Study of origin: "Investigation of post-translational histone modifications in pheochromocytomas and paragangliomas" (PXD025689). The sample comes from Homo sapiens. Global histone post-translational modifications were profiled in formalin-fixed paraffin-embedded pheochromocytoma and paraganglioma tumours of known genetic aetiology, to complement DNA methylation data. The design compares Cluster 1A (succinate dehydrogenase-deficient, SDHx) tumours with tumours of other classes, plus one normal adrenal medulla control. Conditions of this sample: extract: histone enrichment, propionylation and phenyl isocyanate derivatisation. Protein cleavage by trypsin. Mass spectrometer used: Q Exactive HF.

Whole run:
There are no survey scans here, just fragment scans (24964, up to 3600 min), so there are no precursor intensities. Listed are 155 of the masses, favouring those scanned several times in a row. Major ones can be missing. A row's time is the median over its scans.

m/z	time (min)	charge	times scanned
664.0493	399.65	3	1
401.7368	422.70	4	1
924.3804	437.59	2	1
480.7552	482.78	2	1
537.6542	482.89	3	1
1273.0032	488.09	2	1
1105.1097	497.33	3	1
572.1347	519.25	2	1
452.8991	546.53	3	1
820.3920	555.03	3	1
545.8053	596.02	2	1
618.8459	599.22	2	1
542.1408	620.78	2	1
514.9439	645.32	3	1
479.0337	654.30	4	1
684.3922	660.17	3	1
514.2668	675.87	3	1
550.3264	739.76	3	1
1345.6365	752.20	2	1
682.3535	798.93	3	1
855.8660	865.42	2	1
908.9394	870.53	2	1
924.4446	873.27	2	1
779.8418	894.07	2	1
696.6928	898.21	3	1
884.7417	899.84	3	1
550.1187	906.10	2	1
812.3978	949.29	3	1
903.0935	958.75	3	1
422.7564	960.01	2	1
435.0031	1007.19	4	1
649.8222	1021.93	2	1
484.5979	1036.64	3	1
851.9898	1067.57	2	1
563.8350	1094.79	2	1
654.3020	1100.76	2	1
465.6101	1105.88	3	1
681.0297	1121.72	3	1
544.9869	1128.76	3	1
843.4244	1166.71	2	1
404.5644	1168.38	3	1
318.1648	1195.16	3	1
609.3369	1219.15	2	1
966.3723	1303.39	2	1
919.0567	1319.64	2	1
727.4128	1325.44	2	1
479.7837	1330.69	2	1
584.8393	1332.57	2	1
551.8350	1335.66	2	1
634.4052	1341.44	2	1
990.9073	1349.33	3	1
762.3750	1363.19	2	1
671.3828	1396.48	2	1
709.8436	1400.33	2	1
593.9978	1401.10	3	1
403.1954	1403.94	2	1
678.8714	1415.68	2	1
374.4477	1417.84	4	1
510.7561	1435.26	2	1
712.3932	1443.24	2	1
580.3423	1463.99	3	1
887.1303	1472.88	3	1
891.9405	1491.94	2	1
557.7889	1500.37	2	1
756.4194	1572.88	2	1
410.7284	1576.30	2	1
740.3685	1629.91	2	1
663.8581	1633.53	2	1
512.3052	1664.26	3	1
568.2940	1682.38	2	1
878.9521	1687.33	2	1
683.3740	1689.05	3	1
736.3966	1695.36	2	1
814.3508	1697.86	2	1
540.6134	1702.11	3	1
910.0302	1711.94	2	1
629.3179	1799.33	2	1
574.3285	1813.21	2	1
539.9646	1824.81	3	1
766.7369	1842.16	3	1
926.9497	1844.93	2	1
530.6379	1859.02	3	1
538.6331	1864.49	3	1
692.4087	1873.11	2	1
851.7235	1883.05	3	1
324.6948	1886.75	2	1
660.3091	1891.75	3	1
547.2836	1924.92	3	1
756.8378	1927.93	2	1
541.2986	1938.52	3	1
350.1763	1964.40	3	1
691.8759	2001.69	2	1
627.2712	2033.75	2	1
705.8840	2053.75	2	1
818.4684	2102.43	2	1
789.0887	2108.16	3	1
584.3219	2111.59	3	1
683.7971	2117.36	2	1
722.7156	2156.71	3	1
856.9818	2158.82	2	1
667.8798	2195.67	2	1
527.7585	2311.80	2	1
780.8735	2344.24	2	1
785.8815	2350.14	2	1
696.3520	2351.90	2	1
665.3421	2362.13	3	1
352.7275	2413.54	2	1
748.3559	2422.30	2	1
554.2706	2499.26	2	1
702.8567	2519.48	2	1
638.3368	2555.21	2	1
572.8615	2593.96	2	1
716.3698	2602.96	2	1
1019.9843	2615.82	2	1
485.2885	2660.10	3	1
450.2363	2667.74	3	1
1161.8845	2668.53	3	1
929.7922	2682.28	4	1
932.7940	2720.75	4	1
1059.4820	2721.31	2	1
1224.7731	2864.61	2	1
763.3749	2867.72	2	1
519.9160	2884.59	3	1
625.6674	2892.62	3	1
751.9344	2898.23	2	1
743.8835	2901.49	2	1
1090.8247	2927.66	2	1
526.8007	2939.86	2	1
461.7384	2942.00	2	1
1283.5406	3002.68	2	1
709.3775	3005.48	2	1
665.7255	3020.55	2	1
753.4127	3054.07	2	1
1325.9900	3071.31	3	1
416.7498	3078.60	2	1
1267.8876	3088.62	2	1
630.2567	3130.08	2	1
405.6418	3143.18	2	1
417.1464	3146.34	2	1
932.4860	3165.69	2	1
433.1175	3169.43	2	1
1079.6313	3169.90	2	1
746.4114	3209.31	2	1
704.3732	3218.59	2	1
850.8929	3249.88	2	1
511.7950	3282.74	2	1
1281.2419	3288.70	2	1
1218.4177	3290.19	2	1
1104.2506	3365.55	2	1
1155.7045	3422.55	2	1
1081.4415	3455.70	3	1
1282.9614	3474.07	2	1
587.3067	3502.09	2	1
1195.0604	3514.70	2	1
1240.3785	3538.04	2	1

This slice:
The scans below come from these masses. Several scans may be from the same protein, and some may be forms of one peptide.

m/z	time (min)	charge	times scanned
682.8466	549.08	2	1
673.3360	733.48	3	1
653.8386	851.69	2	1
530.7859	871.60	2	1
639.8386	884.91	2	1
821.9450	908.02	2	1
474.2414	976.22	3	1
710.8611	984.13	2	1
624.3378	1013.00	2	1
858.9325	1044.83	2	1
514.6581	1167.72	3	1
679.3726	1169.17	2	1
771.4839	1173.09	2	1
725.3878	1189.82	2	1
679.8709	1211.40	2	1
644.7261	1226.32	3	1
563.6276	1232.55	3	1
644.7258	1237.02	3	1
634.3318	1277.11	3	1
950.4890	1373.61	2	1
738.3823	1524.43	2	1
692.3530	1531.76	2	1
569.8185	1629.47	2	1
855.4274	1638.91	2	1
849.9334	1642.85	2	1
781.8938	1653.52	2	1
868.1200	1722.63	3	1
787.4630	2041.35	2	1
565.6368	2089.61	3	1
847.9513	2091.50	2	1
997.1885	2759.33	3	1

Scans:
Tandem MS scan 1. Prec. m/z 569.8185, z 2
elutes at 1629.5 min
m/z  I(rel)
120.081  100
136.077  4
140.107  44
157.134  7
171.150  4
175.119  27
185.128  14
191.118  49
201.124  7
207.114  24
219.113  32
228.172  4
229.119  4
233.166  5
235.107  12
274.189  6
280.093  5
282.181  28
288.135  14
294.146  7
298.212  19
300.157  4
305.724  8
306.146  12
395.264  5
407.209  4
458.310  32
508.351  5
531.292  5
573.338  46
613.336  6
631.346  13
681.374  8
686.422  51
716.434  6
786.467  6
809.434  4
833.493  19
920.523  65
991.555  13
Fragment ions:
- immonium F, 120.081
- y1+, 175.119
- a2+, 191.118
- int(ID-CO), 201.124
- int(SF-CO), 207.114
- b2+, 219.113
- int(ID), 229.119
- int(SF), 235.107
- y2+, 274.189
- b3-H2O+, 288.135
- int(DK(+56.03)), 300.157
- b3+, 306.146
- y3+, 458.310
- y4+, 573.338
- y5+, 686.422
- y6+, 833.493
- y7+, 920.523
- y8+, 991.555
Plausible peptides: {"FASFIDK(+56.03)VR": 0.90}

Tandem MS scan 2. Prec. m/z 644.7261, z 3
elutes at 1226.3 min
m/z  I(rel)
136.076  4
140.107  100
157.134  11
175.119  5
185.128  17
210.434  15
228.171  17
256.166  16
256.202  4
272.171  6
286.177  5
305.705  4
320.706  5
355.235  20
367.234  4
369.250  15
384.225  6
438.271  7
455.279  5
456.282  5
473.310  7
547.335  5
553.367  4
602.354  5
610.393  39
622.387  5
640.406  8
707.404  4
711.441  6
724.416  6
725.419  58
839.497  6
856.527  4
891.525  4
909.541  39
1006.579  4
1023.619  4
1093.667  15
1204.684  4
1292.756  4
Fragment ions:
- a1+, 157.134
- y1+, 175.119
- a2+, 228.171
- b2+, 256.166
- b3+, 384.225
- y8++, 455.279
- b8+, 1023.619
Plausible peptides: {"K(+56.03)AQTQLK(+56.03)LPIVPSLQR": 0.35, "anything else": 0.65}

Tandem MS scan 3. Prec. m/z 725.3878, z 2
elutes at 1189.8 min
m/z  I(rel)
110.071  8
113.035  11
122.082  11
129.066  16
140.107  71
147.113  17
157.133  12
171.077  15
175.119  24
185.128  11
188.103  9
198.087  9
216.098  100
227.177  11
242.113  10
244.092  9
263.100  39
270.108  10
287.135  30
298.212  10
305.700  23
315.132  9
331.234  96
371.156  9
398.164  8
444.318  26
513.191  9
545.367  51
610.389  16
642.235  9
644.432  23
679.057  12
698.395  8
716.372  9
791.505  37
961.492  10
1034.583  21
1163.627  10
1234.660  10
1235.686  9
Fragment ions:
- y1+, 147.113
- a2+, 188.103
- b2-H2O+, 198.087
- b2+, 216.098
- int(EN), 244.092
- b3-NH3+, 270.108
- b3+, 287.135
- int(IK(+56.03)), 298.212
- int(NAE), 315.132
- y2+, 331.234
- b4-H2O+, 398.164
- y3+, 444.318
- b5-NH3+, 513.191
- y4+, 545.367
- b6-NH3+, 642.235
- y5+, 644.432
- parent-H2O++, 716.372
- y6+, 791.505
- y8+, 1034.583
- y9+, 1163.627
- y10+, 1234.660
Plausible peptides: {"TNAENEFVTIK(+56.03)K": 0.90}

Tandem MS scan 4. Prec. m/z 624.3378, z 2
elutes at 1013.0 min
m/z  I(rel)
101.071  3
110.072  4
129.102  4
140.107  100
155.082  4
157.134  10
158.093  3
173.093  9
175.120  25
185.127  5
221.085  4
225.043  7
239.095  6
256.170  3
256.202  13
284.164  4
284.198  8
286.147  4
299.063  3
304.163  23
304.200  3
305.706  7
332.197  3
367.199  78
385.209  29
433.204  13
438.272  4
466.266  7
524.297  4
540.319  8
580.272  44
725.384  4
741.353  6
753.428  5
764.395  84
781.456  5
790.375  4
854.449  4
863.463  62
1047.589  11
Fragment ions:
- y1-NH3+, 158.093
- a2+, 173.093
- y1+, 175.120
- int(K(+56.03)V-CO), 256.202
- int(K(+56.03)V), 284.198
- y2+, 304.163
- int(K(+56.03)F), 332.197
- b3-H2O+, 367.199
- b3+, 385.209
- y3+, 433.204
- b4-H2O+, 466.266
- y7++, 524.297
- y4+, 580.272
- y5+, 764.395
- y6+, 863.463
- y7+, 1047.589
Plausible peptides: {"EAK(+56.03)VK(+56.03)FEER": 0.90}

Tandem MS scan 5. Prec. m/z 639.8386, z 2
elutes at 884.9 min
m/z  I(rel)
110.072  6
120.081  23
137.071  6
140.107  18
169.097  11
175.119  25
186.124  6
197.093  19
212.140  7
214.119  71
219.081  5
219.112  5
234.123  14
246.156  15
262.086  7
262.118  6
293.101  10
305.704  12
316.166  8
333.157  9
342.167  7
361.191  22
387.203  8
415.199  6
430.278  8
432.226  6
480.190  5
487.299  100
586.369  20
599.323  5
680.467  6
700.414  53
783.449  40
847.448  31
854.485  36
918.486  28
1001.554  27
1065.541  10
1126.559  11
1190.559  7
Fragment ions:
- immonium F, 120.081
- y1+, 175.119
- a2+, 186.124
- b2-NH3+, 197.093
- b2+, 214.119
- int(AM(+15.99)), 219.081
- int(FA), 219.112
- int(NF-CO), 234.123
- y2+, 246.156
- int(M(+15.99)N), 262.086
- int(NF), 262.118
- int(NFA), 333.157
- b3+, 361.191
- b4-NH3+, 415.199
- y3+, 430.278
- b4+, 432.226
- int(NFAM(+15.99)), 480.190
- y4+, 487.299
- y5+, 586.369
- y6+, 700.414
- y7-CH4SO+, 783.449
- y7+, 847.448
- y8-CH4SO+, 854.485
- y8+, 918.486
- y9-CH4SO+, 1001.554
Plausible peptides: {"VNFAM(+15.99)NVGK(+56.03)AR": 0.90}

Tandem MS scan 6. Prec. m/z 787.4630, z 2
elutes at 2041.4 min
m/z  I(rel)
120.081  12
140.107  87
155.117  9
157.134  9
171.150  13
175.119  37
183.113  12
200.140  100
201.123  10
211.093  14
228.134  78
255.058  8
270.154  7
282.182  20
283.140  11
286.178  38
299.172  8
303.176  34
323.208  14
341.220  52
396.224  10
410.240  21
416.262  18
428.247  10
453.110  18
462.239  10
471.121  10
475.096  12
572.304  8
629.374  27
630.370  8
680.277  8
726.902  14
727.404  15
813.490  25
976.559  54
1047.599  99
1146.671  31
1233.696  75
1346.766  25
Fragment ions:
- y1+, 175.119
- int(LS-H2O), 183.113
- a2+, 200.140
- int(LS), 201.123
- b2+, 228.134
- int(K(+56.03)N), 299.172
- y3+, 303.176
- b3-H2O+, 323.208
- b3+, 341.220
- b4-H2O+, 410.240
- y4+, 416.262
- b4+, 428.247
- y6+, 629.374
- y7+, 813.490
- y8+, 976.559
- y9+, 1047.599
- y10+, 1146.671
- y11+, 1233.696
- y12+, 1346.766
Plausible peptides: {"NLLSVAYK(+56.03)NVIGAR": 0.90}

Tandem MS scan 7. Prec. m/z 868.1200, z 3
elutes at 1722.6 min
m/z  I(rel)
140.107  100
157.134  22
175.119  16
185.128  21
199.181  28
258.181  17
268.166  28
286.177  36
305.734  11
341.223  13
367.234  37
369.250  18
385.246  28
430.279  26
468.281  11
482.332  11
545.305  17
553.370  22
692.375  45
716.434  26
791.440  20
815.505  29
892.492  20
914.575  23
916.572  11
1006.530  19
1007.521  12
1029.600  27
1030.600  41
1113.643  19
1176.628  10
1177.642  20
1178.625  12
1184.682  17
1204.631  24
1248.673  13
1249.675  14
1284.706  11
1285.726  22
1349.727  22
Fragment ions:
- y1+, 175.119
- a2+, 199.181
- y3+, 430.279
- y4+, 545.305
- y5+, 692.375
- y6+, 791.440
- y7+, 892.492
- y8+, 1006.530
- y10+, 1204.631
Plausible peptides: {"LIGDAAK(+56.03)NQVAM(+15.99)NPTNTVFDAK(+56.03)R": 0.40, "anything else": 0.60}

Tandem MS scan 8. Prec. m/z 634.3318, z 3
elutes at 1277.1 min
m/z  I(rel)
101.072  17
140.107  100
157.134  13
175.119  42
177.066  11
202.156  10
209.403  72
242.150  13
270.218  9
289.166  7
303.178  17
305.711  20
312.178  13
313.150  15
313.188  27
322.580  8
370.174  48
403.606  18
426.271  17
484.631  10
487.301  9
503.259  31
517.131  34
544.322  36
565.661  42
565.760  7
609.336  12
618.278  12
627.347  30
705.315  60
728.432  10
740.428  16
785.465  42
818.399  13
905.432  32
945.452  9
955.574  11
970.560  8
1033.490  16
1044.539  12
Fragment ions:
- immonium Q, 101.072
- a1+, 157.134
- y1+, 175.119
- y2+, 303.178
- b2+, 313.188
- b3+, 426.271
- y4+, 503.259
- b5-H2O+, 609.336
- y5+, 618.278
- b5+, 627.347
- y6+, 705.315
- b6+, 740.428
- y7+, 818.399
- y8+, 905.432
- y9+, 1033.490
Plausible peptides: {"K(+56.03)QISNLQQSISDAEQR": 0.75, "(+56.03)-KQISNLQQSISDAEQR": 0.10}
Same sequence; the site is what is uncertain.

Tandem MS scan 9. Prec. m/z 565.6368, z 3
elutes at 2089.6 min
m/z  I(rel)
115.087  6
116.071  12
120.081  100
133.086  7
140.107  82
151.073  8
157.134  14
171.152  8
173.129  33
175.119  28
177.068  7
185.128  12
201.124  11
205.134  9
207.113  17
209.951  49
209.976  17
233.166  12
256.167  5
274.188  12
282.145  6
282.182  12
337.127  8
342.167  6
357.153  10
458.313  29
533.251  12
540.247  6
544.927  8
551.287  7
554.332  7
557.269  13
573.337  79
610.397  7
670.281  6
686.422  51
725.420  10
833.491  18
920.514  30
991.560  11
Compared with scan 1, the neutral mass is about 556.27 Da heavier. Recurring here: scan 1's y1+, y2+, y3+, y4+, y5+, y6+, y7+ and y8+.
Fragment ions:
- immonium F, 120.081
- a2+, 173.129
- y1+, 175.119
- b2+, 201.124
- y2+, 274.188
- int(NNQ), 357.153
- y3+, 458.313
- b5-NH3+, 540.247
- b5+, 557.269
- y4+, 573.337
- y5+, 686.422
- y6+, 833.491
- y7+, 920.514
- y8+, 991.560
Plausible peptides: {"SLNNQFASFIDK(+56.03)VR": 0.90}

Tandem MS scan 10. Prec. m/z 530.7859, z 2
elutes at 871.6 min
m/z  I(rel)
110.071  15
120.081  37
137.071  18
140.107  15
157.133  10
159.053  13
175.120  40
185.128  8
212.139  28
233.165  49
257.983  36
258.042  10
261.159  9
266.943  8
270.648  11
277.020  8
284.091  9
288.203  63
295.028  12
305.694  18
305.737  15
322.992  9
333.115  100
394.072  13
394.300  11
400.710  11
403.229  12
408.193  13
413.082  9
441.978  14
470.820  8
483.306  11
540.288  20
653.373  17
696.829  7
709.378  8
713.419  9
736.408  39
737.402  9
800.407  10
Fragment ions:
- immonium H, 110.071
- immonium F, 120.081
- y1+, 175.120
- a2+, 233.165
- b2+, 261.159
- y4++, 270.648
- y2+, 288.203
- y6++, 400.710
- y3+, 403.229
- b3+, 408.193
- y4+, 540.288
- y5+, 653.373
- y6-CH4SO+, 736.408
- y6+, 800.407
Plausible peptides: {"FIM(+15.99)LHDIR": 0.99}

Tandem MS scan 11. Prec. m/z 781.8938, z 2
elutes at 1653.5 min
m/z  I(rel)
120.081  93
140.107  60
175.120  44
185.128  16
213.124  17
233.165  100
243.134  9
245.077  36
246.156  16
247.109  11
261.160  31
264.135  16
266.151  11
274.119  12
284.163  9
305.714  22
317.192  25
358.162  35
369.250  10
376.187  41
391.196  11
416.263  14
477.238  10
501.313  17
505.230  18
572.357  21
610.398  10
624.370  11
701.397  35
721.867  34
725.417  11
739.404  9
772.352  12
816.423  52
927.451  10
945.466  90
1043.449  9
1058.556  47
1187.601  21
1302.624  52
Fragment ions:
- immonium F, 120.081
- y1+, 175.120
- a2+, 233.165
- int(EL), 243.134
- int(DE), 245.077
- y2+, 246.156
- b2+, 261.160
- y3+, 317.192
- int(LDE), 358.162
- b3+, 376.187
- a4+, 477.238
- y4+, 501.313
- b4+, 505.230
- y5+, 572.357
- y6+, 701.397
- y7+, 816.423
- y8-H2O+, 927.451
- y8+, 945.466
- y9+, 1058.556
- y10+, 1187.601
- y11+, 1302.624
Plausible peptides: {"FLDELEDEAK(+56.03)AAR": 0.90}

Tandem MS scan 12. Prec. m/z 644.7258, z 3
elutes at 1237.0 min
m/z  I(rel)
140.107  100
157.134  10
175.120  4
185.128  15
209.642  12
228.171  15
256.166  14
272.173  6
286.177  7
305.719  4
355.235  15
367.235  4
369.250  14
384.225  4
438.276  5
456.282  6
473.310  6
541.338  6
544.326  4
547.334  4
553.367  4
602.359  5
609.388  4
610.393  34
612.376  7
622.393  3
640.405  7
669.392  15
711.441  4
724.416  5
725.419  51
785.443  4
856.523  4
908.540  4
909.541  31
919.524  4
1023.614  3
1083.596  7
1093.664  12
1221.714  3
Fragment ions: -
Plausible peptides: unknown

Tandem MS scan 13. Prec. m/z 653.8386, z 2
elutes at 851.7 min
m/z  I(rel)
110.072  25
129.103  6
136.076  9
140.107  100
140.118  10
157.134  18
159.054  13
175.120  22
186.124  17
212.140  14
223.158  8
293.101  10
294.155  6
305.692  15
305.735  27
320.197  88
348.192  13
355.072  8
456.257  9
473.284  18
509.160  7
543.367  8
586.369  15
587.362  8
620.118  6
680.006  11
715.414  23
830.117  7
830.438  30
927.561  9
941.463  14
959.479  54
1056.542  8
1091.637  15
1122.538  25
Fragment ions:
- immonium Y, 136.076
- a1+, 157.134
- y1+, 175.120
- a2+, 320.197
- b2+, 348.192
- y3-NH3+, 456.257
- y3+, 473.284
- y4+, 586.369
- y5+, 715.414
- y6+, 830.438
- y7-H2O+, 941.463
- y7+, 959.479
- y8+, 1122.538
Plausible peptides: {"K(+56.03)YEDEINK(+56.03)R": 0.90}

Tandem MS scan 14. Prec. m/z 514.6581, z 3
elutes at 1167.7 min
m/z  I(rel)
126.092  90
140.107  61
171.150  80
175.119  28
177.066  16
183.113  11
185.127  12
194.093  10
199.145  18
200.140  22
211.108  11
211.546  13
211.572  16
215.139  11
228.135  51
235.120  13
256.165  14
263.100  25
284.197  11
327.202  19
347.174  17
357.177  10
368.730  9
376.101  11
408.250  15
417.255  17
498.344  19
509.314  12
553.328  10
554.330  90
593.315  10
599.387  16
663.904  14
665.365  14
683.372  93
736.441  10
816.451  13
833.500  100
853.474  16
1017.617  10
Fragment ions:
- a2+, 171.150
- y1+, 175.119
- b2+, 199.145
- b3+, 327.202
- y6++, 368.730
- y7-H2O++, 408.250
- y7++, 417.255
- y4+, 498.344
- y8++, 509.314
- y5+, 599.387
- y11-NH3++, 663.904
- y6+, 736.441
- y7+, 833.500
- y8+, 1017.617
Plausible peptides: {"VVQVVK(+56.03)PHTPLIR": 0.90}

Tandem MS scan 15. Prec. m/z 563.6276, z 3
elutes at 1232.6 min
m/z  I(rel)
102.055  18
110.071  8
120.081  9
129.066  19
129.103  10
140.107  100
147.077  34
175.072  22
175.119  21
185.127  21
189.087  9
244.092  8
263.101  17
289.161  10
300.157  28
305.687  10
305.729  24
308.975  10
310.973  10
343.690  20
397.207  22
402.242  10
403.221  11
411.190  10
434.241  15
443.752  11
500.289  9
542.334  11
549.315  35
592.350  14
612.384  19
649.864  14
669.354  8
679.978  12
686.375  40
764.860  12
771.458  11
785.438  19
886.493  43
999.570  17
Fragment ions:
- immonium E, 102.055
- immonium H, 110.071
- immonium F, 120.081
- a2+, 147.077
- b2+, 175.072
- y1+, 175.119
- b3-H2O+, 244.092
- y2+, 289.161
- int(DK(+56.03)), 300.157
- y5++, 343.690
- y3+, 402.242
- y7++, 443.752
- y8++, 500.289
- y4+, 549.315
- y9++, 592.350
- y10++, 649.864
- y5-NH3+, 669.354
- y5+, 686.375
- y6+, 785.438
- y7+, 886.493
- y8+, 999.570
Plausible peptides: {"SSSEDK(+56.03)ITVHFINR": 0.90}

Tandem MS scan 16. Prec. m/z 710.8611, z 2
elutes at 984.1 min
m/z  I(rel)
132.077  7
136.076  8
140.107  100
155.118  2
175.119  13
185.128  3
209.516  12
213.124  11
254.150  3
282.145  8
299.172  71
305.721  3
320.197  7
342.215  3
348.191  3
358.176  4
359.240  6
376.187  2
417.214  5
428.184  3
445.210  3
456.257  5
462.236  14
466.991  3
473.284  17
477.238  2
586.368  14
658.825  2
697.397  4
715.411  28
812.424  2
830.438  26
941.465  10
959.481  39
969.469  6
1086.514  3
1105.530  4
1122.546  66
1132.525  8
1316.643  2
Against scan 13, this peptide measures about 114.04 Da heavier. The peaks in common include scan 13's y1+, y3+, y4+, y5+, y6+, y7+ and y8+. Shifted by that mass: that scan's b2+ to 462.236 (b3+ here).
Fragment ions:
- immonium Y, 136.076
- y1+, 175.119
- b2-NH3+, 282.145
- b2+, 299.172
- int(K(+56.03)Y-CO), 320.197
- y2-NH3+, 342.215
- int(K(+56.03)Y), 348.191
- y2+, 359.240
- b3-NH3+, 445.210
- y3-NH3+, 456.257
- b3+, 462.236
- y3+, 473.284
- int(K(+56.03)YE), 477.238
- y4+, 586.368
- y5-H2O+, 697.397
- y5+, 715.411
- y6-H2O+, 812.424
- y6+, 830.438
- y7-H2O+, 941.465
- y7+, 959.481
- y8+, 1122.546
Plausible peptides: {"NK(+56.03)YEDEINK(+56.03)R": 0.90}

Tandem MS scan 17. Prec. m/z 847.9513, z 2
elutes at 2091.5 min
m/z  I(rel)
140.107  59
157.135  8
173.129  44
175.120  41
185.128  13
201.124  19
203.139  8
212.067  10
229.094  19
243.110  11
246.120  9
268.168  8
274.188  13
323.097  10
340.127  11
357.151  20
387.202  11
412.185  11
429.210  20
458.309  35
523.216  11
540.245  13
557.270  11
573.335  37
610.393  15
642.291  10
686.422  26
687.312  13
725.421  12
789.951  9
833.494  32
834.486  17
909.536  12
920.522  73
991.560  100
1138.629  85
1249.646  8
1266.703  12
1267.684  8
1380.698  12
The same neutral mass as scan 9, in a different charge state, but 2 min later. Shared peaks include that scan's y1+, y2+, y3+, y4+, y5+, y6+, y7+ and y8+.
Fragment ions:
- a2+, 173.129
- y1+, 175.120
- b2+, 201.124
- int(NN), 229.094
- int(NQ), 243.110
- y2+, 274.188
- int(NNQ), 357.151
- b4-NH3+, 412.185
- b4+, 429.210
- y3+, 458.309
- b5-NH3+, 540.245
- b5+, 557.270
- y4+, 573.335
- y5+, 686.422
- b6-NH3+, 687.312
- y6+, 833.494
- y7+, 920.522
- y8+, 991.560
- y9+, 1138.629
Plausible peptides: {"SLNNQFASFIDK(+56.03)VR": 0.90}

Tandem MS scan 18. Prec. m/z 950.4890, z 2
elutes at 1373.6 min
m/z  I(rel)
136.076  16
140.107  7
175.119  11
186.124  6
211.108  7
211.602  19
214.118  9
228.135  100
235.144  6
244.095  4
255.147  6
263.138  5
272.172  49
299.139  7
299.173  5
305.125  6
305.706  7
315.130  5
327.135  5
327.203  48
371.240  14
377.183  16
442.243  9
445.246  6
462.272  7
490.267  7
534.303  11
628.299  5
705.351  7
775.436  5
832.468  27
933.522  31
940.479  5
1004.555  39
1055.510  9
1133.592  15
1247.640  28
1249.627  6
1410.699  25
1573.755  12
Fragment ions:
- immonium Y, 136.076
- y1+, 175.119
- int(NV-CO), 186.124
- b2-NH3+, 211.108
- int(NV), 214.118
- b2+, 228.135
- int(VY-CO), 235.144
- int(NE), 244.095
- y2-NH3+, 255.147
- int(VY), 263.138
- y2+, 272.172
- int(YY-CO), 299.139
- int(GGK(+56.03)), 299.173
- int(NEA), 315.130
- int(YY), 327.135
- b3+, 327.203
- y3+, 371.240
- int(NVY), 377.183
- a4+, 462.272
- b4+, 490.267
- y4+, 534.303
- y7+, 832.468
- y8+, 933.522
- y9+, 1004.555
- y10+, 1133.592
- y11+, 1247.640
- y12+, 1410.699
- y13+, 1573.755
Plausible peptides: {"INVYYNEATGGK(+56.03)YVPR": 0.90}

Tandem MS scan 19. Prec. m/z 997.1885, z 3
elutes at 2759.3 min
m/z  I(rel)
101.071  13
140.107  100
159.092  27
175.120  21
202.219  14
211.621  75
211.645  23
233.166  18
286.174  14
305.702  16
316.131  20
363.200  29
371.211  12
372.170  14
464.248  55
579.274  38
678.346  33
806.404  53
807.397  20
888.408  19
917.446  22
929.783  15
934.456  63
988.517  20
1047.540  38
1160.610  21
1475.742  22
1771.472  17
Fragment ions:
- immonium Q, 101.071
- immonium W, 159.092
- y1+, 175.120
- a2+, 233.166
- int(WE), 316.131
- y3+, 363.200
- int(K(+56.03)W), 371.211
- y4+, 464.248
- y5+, 579.274
- y6+, 678.346
- y7+, 806.404
- b7+, 888.408
- y8-NH3+, 917.446
- y8+, 934.456
- y9+, 1047.540
- y10+, 1160.610
- y12+, 1475.742
Plausible peptides: {"FLEQQNQVLQTK(+56.03)WELLQQVDTSTR picked at isotope +1": 0.35, "anything else": 0.65}

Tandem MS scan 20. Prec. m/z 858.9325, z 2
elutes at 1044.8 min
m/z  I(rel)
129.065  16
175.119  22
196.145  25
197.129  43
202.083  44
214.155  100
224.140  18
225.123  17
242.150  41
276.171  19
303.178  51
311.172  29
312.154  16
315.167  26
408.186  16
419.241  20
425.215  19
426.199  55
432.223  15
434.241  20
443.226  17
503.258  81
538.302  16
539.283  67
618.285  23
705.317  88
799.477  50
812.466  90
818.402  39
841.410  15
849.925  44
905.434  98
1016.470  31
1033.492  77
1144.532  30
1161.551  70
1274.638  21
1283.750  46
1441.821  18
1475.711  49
Fragment ions:
- y1+, 175.119
- int(SN), 202.083
- a2+, 214.155
- b2-H2O+, 224.140
- b2-NH3+, 225.123
- b2+, 242.150
- y2+, 303.178
- b3-H2O+, 311.172
- b3-NH3+, 312.154
- int(ISN), 315.167
- b4-H2O+, 425.215
- b4-NH3+, 426.199
- y3+, 432.223
- b4+, 443.226
- y4+, 503.258
- b5-H2O+, 538.302
- b5-NH3+, 539.283
- y5+, 618.285
- y6+, 705.317
- y7+, 818.402
- parent-H2O++, 849.925
- y8+, 905.434
- y9-NH3+, 1016.470
- y9+, 1033.492
- y10-NH3+, 1144.532
- y10+, 1161.551
- y11+, 1274.638
- y13+, 1475.711
Plausible peptides: {"QISNLQQSISDAEQR": 0.99}

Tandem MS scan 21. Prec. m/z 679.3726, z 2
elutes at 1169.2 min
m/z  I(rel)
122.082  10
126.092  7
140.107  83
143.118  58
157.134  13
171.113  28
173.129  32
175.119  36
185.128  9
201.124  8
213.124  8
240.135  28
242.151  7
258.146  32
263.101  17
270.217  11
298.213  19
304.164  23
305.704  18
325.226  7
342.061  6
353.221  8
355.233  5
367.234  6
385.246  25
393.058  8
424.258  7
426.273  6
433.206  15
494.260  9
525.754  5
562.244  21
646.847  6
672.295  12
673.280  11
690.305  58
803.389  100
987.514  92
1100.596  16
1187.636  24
Fragment ions:
- a2+, 143.118
- b2+, 171.113
- int(IS-CO), 173.129
- y1+, 175.119
- int(IS), 201.124
- b3-H2O+, 240.135
- int(LQ), 242.151
- b3+, 258.146
- int(IK(+56.03)-CO), 270.217
- int(IK(+56.03)), 298.213
- y2+, 304.164
- b4-H2O+, 353.221
- int(SIK(+56.03)-H2O), 367.234
- int(SIK(+56.03)), 385.246
- int(K(+56.03)LQ), 426.273
- y3+, 433.206
- y7++, 494.260
- y4+, 562.244
- y5-H2O+, 672.295
- y5-NH3+, 673.280
- y5+, 690.305
- y6+, 803.389
- y7+, 987.514
- y8+, 1100.596
- y9+, 1187.636
Plausible peptides: {"GISIK(+56.03)LQEEER": 0.90}

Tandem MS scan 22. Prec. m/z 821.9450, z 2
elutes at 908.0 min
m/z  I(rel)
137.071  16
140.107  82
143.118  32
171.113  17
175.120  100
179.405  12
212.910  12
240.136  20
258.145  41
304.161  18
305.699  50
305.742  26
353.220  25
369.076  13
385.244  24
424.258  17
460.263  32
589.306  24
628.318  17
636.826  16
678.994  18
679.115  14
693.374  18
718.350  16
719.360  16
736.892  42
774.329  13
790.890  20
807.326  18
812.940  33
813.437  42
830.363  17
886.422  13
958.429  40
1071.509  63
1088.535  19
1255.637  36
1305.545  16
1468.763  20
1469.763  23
Against scan 21, this peptide measures about 285.14 Da heavier. Recurring here: scan 21's b2+, b3+, y1+ and y2+. Shifted by that mass, divided by the ion's charge: scan 21's y3+ to 718.350 (y5+ here), y6+ to 1088.535 (y8+ here), y7++ to 636.826 (y9++ here).
Fragment ions:
- a2+, 143.118
- b2+, 171.113
- y1+, 175.120
- b3-H2O+, 240.136
- b3+, 258.145
- y2+, 304.161
- b4-H2O+, 353.220
- int(SIK(+56.03)), 385.244
- y3+, 460.263
- y4+, 589.306
- y9-NH3++, 628.318
- y9++, 636.826
- y10++, 693.374
- y5+, 718.350
- y11++, 736.892
- parent-H2O++, 812.940
- parent-NH3++, 813.437
- y6-NH3+, 830.363
- y7-NH3+, 958.429
- y8-NH3+, 1071.509
- y8+, 1088.535
- y9-NH3+, 1255.637
- b12+, 1468.763
- b12+ isotope, 1469.763
Plausible peptides: {"GISIK(+56.03)LQEEERER": 0.90}

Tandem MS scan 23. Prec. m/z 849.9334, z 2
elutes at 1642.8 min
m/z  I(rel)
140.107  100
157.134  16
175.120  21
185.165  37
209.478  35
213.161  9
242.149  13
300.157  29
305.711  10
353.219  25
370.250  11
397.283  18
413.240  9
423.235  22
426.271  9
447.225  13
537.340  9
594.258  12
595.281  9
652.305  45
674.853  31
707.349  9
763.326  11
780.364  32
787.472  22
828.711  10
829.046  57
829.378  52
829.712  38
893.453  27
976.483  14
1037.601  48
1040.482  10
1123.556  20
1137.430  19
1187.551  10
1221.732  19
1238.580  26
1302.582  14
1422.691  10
Fragment ions:
- y1+, 175.120
- a2+, 185.165
- b2+, 213.161
- b3+, 397.283
- int(IK(+56.03)D), 413.240
- y3+, 423.235
- y8++, 447.225
- int(K(+56.03)DFM(+15.99)), 594.258
- y5+, 595.281
- y6+, 652.305
- y7-NH3+, 763.326
- y7+, 780.364
- y8+, 893.453
- y9-CH4SO+, 976.483
- y9+, 1040.482
- y10-CH4SO+, 1123.556
- y10+, 1187.551
- y11-CH4SO+, 1238.580
- y11+, 1302.582
Plausible peptides: {"VIK(+56.03)DFM(+15.99)IQGGDFTR": 0.90}

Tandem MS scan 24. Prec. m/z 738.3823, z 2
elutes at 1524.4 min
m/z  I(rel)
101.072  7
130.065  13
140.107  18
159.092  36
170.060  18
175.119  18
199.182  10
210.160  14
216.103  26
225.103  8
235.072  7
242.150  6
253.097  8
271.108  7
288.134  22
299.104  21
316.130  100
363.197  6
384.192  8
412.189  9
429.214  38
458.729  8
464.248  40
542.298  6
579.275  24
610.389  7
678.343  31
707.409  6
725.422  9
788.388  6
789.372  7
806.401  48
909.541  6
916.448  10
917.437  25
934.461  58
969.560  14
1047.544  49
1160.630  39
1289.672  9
Fragment ions:
- immonium Q, 101.072
- immonium W, 159.092
- y1+, 175.119
- int(LQ), 242.150
- a2+, 288.134
- b2+, 316.130
- y3+, 363.197
- b3+, 429.214
- y8-H2O++, 458.729
- y4+, 464.248
- b4+, 542.298
- y5+, 579.275
- y6+, 678.343
- y7-H2O+, 788.388
- y7-NH3+, 789.372
- y7+, 806.401
- y8-H2O+, 916.448
- y8-NH3+, 917.437
- y8+, 934.461
- y9+, 1047.544
- y10+, 1160.630
- y11+, 1289.672
Plausible peptides: {"WELLQQVDTSTR": 0.99}

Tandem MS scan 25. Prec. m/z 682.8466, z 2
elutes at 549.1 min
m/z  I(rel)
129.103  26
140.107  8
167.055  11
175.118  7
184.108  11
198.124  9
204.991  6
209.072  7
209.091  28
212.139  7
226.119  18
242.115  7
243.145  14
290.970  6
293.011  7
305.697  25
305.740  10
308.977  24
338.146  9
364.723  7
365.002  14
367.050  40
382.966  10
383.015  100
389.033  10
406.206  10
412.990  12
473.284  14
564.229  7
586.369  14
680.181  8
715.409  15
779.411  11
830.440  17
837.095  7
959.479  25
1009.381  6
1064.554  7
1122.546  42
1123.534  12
Compared with scan 16, this peptide measures about 56.03 Da lighter. Shared peaks include scan 16's y1+, y3+, y4+, y5+, y6+, y7+ and y8+. Shifted by that mass: that scan's b2+ to 243.145, b3+ to 406.206.
Fragment ions:
- y1+, 175.118
- b2-NH3+, 226.119
- b2+, 243.145
- b3+, 406.206
- y3+, 473.284
- y4+, 586.369
- y5+, 715.409
- y6+, 830.440
- y7+, 959.479
- y8+, 1122.546
Plausible peptides: {"NKYEDEINK(+56.03)R": 0.90}

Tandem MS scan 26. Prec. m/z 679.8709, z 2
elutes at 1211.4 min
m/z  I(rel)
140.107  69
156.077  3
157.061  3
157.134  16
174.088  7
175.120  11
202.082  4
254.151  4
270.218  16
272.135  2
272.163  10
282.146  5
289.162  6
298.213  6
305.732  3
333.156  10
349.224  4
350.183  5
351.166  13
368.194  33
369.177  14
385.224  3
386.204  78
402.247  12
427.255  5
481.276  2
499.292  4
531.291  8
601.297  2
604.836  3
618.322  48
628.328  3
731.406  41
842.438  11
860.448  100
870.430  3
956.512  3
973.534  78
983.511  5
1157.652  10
Fragment ions:
- a2+, 174.088
- y1+, 175.120
- b2+, 202.082
- int(SK(+56.03)-H2O), 254.151
- int(K(+56.03)I-CO), 270.218
- y2-NH3+, 272.135
- int(SK(+56.03)), 272.163
- y2+, 289.162
- int(K(+56.03)I), 298.213
- b3-H2O+, 368.194
- b3-NH3+, 369.177
- y3-NH3+, 385.224
- b3+, 386.204
- y3+, 402.247
- int(K(+56.03)IE), 427.255
- b4-H2O+, 481.276
- b4+, 499.292
- y4+, 531.291
- y5-NH3+, 601.297
- y5+, 618.322
- b5+, 628.328
- y6+, 731.406
- y7-H2O+, 842.438
- y7+, 860.448
- y8-NH3+, 956.512
- y8+, 973.534
- y9+, 1157.652
Plausible peptides: {"NSK(+56.03)IEISELNR": 0.90}

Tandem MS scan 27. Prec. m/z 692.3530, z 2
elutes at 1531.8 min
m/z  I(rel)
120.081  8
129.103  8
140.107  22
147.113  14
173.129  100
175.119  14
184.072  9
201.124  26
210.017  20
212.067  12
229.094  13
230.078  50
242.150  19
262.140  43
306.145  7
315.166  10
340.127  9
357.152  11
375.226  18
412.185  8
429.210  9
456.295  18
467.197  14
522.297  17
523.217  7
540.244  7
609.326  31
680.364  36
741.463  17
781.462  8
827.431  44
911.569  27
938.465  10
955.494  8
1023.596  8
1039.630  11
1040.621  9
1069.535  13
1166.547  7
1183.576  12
Relative to scan 17, the neutral mass is about 311.20 Da lighter. Recurring here: scan 17's b2+ and b4+. Shifted by that mass: scan 17's y3+ to 147.113 (y1+ here), y4+ to 262.140 (y2+ here), y5+ to 375.226 (y3+ here), y6+ to 522.297 (y4+ here), y7+ to 609.326 (y5+ here).
Fragment ions:
- immonium F, 120.081
- y1-H2O+, 129.103
- y1+, 147.113
- a2+, 173.129
- b2+, 201.124
- int(NN), 229.094
- y2+, 262.140
- int(FAS), 306.145
- b3+, 315.166
- int(NNQ), 357.152
- y3+, 375.226
- b4-NH3+, 412.185
- b4+, 429.210
- y4+, 522.297
- b5-NH3+, 540.244
- y5+, 609.326
- y6+, 680.364
- y7+, 827.431
- y8-NH3+, 938.465
- y8+, 955.494
- y9+, 1069.535
- y10-NH3+, 1166.547
- y10+, 1183.576
Plausible peptides: {"SLNNQFASFIDK": 0.99}

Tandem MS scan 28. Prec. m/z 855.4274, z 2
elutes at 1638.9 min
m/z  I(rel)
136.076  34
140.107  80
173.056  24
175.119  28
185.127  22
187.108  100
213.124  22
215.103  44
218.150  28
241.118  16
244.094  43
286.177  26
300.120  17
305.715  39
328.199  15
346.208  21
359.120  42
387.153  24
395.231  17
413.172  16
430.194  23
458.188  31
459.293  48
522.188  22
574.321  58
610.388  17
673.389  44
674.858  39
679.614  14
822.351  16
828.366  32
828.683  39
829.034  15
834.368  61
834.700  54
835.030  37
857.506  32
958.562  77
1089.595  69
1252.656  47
Fragment ions:
- immonium Y, 136.076
- int(DG), 173.056
- a2+, 187.108
- b2+, 215.103
- y2+, 218.150
- int(DGA), 244.094
- int(TK(+56.03)), 286.177
- y3-H2O+, 328.199
- y3+, 346.208
- b4+, 387.153
- a5+, 430.194
- b5+, 458.188
- y4+, 459.293
- y5+, 574.321
- y6+, 673.389
- y7+, 857.506
- y8+, 958.562
- y9+, 1089.595
- y10+, 1252.656
Plausible peptides: {"DVDGAYMTK(+56.03)VDLQAK": 0.90}

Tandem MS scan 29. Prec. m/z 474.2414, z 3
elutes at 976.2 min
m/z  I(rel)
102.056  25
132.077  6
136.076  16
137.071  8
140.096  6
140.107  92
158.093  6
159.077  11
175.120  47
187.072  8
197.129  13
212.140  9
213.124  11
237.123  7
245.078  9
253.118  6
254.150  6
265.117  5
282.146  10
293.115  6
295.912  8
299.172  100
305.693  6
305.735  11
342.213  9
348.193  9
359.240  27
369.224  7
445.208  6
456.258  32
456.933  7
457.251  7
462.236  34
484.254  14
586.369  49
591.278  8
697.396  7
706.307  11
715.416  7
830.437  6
The same neutral mass as scan 16, in a different charge state, but 8 min earlier. The peaks in common include scan 16's b2+, b3+, y1+, y2+, y4+, y5+ and y6+.
Fragment ions:
- immonium E, 102.056
- immonium Y, 136.076
- y1-NH3+, 158.093
- y1+, 175.120
- int(ED), 245.078
- int(YE-CO), 265.117
- b2-NH3+, 282.146
- int(YE), 293.115
- b2+, 299.172
- y2-NH3+, 342.213
- int(K(+56.03)Y), 348.193
- y2+, 359.240
- b3-NH3+, 445.208
- y3-NH3+, 456.258
- b3+, 462.236
- y4+, 586.369
- b4+, 591.278
- y5-H2O+, 697.396
- b5+, 706.307
- y5+, 715.416
- y6+, 830.437
Plausible peptides: {"NK(+56.03)YEDEINK(+56.03)R": 0.85, "anything else": 0.15}

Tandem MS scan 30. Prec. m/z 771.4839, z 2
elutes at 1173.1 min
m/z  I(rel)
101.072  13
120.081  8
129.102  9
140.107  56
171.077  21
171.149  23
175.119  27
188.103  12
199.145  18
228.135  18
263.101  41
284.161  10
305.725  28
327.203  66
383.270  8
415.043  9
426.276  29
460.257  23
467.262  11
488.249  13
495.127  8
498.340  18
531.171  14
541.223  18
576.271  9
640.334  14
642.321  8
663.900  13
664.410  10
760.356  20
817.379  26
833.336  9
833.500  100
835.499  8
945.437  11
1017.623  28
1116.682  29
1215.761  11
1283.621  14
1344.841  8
The same neutral mass as scan 14, in a different charge state, but 5 min later. Recurring here: that scan's b2+, b3+, y1+, y4+, y7+ and y8+.
Fragment ions:
- immonium Q, 101.072
- a2+, 171.149
- y1+, 175.119
- b2+, 199.145
- int(VQ), 228.135
- b3+, 327.203
- b4+, 426.276
- y4+, 498.340
- y11-NH3++, 663.900
- y7+, 833.500
- y8+, 1017.623
- y9+, 1116.682
- y10+, 1215.761
Plausible peptides: {"VVQVVK(+56.03)PHTPLIR": 0.90}

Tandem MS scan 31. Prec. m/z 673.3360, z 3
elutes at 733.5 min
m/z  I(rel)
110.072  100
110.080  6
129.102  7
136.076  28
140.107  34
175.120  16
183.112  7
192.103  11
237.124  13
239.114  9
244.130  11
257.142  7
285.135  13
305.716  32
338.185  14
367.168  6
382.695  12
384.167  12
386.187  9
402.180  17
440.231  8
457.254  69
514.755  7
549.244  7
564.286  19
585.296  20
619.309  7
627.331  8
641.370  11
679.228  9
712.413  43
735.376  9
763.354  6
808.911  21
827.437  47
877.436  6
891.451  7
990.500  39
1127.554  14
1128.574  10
Fragment ions:
- immonium H, 110.072
- immonium Y, 136.076
- y1+, 175.120
- a2+, 237.124
- int(TH), 239.114
- int(HF), 285.135
- b3-H2O+, 384.167
- b3+, 402.180
- y4-NH3+, 440.231
- y4+, 457.254
- b8++, 514.755
- b4+, 549.244
- y9++, 564.286
- y14+++, 585.296
- y10-H2O++, 619.309
- y5+, 641.370
- y6+, 712.413
- y12++, 735.376
- y13++, 808.911
- y7+, 827.437
- y14++, 877.436
- b7+, 891.451
- y8+, 990.500
- y9+, 1127.554
Plausible peptides: {"YTHFLTQHYDAK(+56.03)PQGR": 0.90}

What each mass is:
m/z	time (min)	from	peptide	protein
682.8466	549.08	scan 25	NKYEDEINK(+56.03)R	KRT1 (or a close relative), a contaminant
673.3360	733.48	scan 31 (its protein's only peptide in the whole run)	YTHFLTQHYDAK(+56.03)PQGR	ANG (rests on one peptide)
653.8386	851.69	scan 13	K(+56.03)YEDEINK(+56.03)R	KRT1 (or a close relative), a contaminant
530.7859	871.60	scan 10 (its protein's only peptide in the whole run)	FIM(+15.99)LHDIR	TRAPPC2 (rests on one peptide)
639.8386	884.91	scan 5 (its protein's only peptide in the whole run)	VNFAM(+15.99)NVGK(+56.03)AR	PKM (rests on one peptide)
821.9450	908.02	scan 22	GISIK(+56.03)LQEEERER	RPS17
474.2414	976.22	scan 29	NK(+56.03)YEDEINK(+56.03)R	KRT1 (or a close relative), a contaminant
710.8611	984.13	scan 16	NK(+56.03)YEDEINK(+56.03)R	KRT1 (or a close relative), a contaminant
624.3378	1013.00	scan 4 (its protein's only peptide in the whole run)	EAK(+56.03)VK(+56.03)FEER	RPL27 (rests on one peptide)
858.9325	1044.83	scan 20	QISNLQQSISDAEQR	KRT1 (or a close relative), a contaminant
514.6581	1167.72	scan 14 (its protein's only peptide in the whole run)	VVQVVK(+56.03)PHTPLIR	KGD4 (rests on one peptide)
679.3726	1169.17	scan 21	GISIK(+56.03)LQEEER	RPS17
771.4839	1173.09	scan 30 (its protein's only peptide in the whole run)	VVQVVK(+56.03)PHTPLIR	KGD4 (rests on one peptide)
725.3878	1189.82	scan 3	TNAENEFVTIK(+56.03)K	KRT1 (or a close relative), a contaminant
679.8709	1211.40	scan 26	NSK(+56.03)IEISELNR	KRT1 (or a close relative), a contaminant
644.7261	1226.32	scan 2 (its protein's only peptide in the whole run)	K(+56.03)AQTQLK(+56.03)LPIVPSLQR (only a guess)	EPG5, if the peptide is right (rests on one peptide)
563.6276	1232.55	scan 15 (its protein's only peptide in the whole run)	SSSEDK(+56.03)ITVHFINR	FDX1 (rests on one peptide)
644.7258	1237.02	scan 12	unknown	-
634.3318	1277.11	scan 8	K(+56.03)QISNLQQSISDAEQR (site uncertain)	KRT1 (or a close relative), a contaminant
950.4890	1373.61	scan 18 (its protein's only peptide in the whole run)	INVYYNEATGGK(+56.03)YVPR	TUBB4B (rests on one peptide)
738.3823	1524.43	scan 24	WELLQQVDTSTR	KRT1 (or a close relative), a contaminant
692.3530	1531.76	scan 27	SLNNQFASFIDK	KRT1 (or a close relative), a contaminant
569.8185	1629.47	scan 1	FASFIDK(+56.03)VR	KRT1 (or a close relative), a contaminant
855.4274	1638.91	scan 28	DVDGAYMTK(+56.03)VDLQAK	KRT1 (or a close relative), a contaminant
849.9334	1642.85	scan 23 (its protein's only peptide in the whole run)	VIK(+56.03)DFM(+15.99)IQGGDFTR	PPIB (rests on one peptide)
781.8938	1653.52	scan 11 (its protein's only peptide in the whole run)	FLDELEDEAK(+56.03)AAR	COA3 (rests on one peptide)
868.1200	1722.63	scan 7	LIGDAAK(+56.03)NQVAM(+15.99)NPTNTVFDAK(+56.03)R (only a guess)	HSPA8, if the peptide is right
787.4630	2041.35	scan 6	NLLSVAYK(+56.03)NVIGAR	YWHAE
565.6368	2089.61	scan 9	SLNNQFASFIDK(+56.03)VR	KRT1 (or a close relative), a contaminant
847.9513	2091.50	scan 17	SLNNQFASFIDK(+56.03)VR	KRT1 (or a close relative), a contaminant
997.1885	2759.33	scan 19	FLEQQNQVLQTK(+56.03)WELLQQVDTSTR picked at isotope +1 (only a guess)	KRT1 (or a close relative), a contaminant, if the peptide is right

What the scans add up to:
- Scans 1, 3, 8, 9, 13, 16, 17, 20, 24, 25, 26, 27, 28 and 29: 11 peptides of Keratin, type II cytoskeletal 1 (KRT1, P04264), a common contaminant. These scans cover residues 186-199, 212-223, 268-304, 393-403 and 417-432 of its 644 residues. 3 of the peptides could also come from a close relative. Scan 19 may belong here too.
- Scans 21 and 22: 2 peptides of Small ribosomal subunit protein eS17 (RPS17, P08708). These scans cover residues 68-80 of its 135 residues.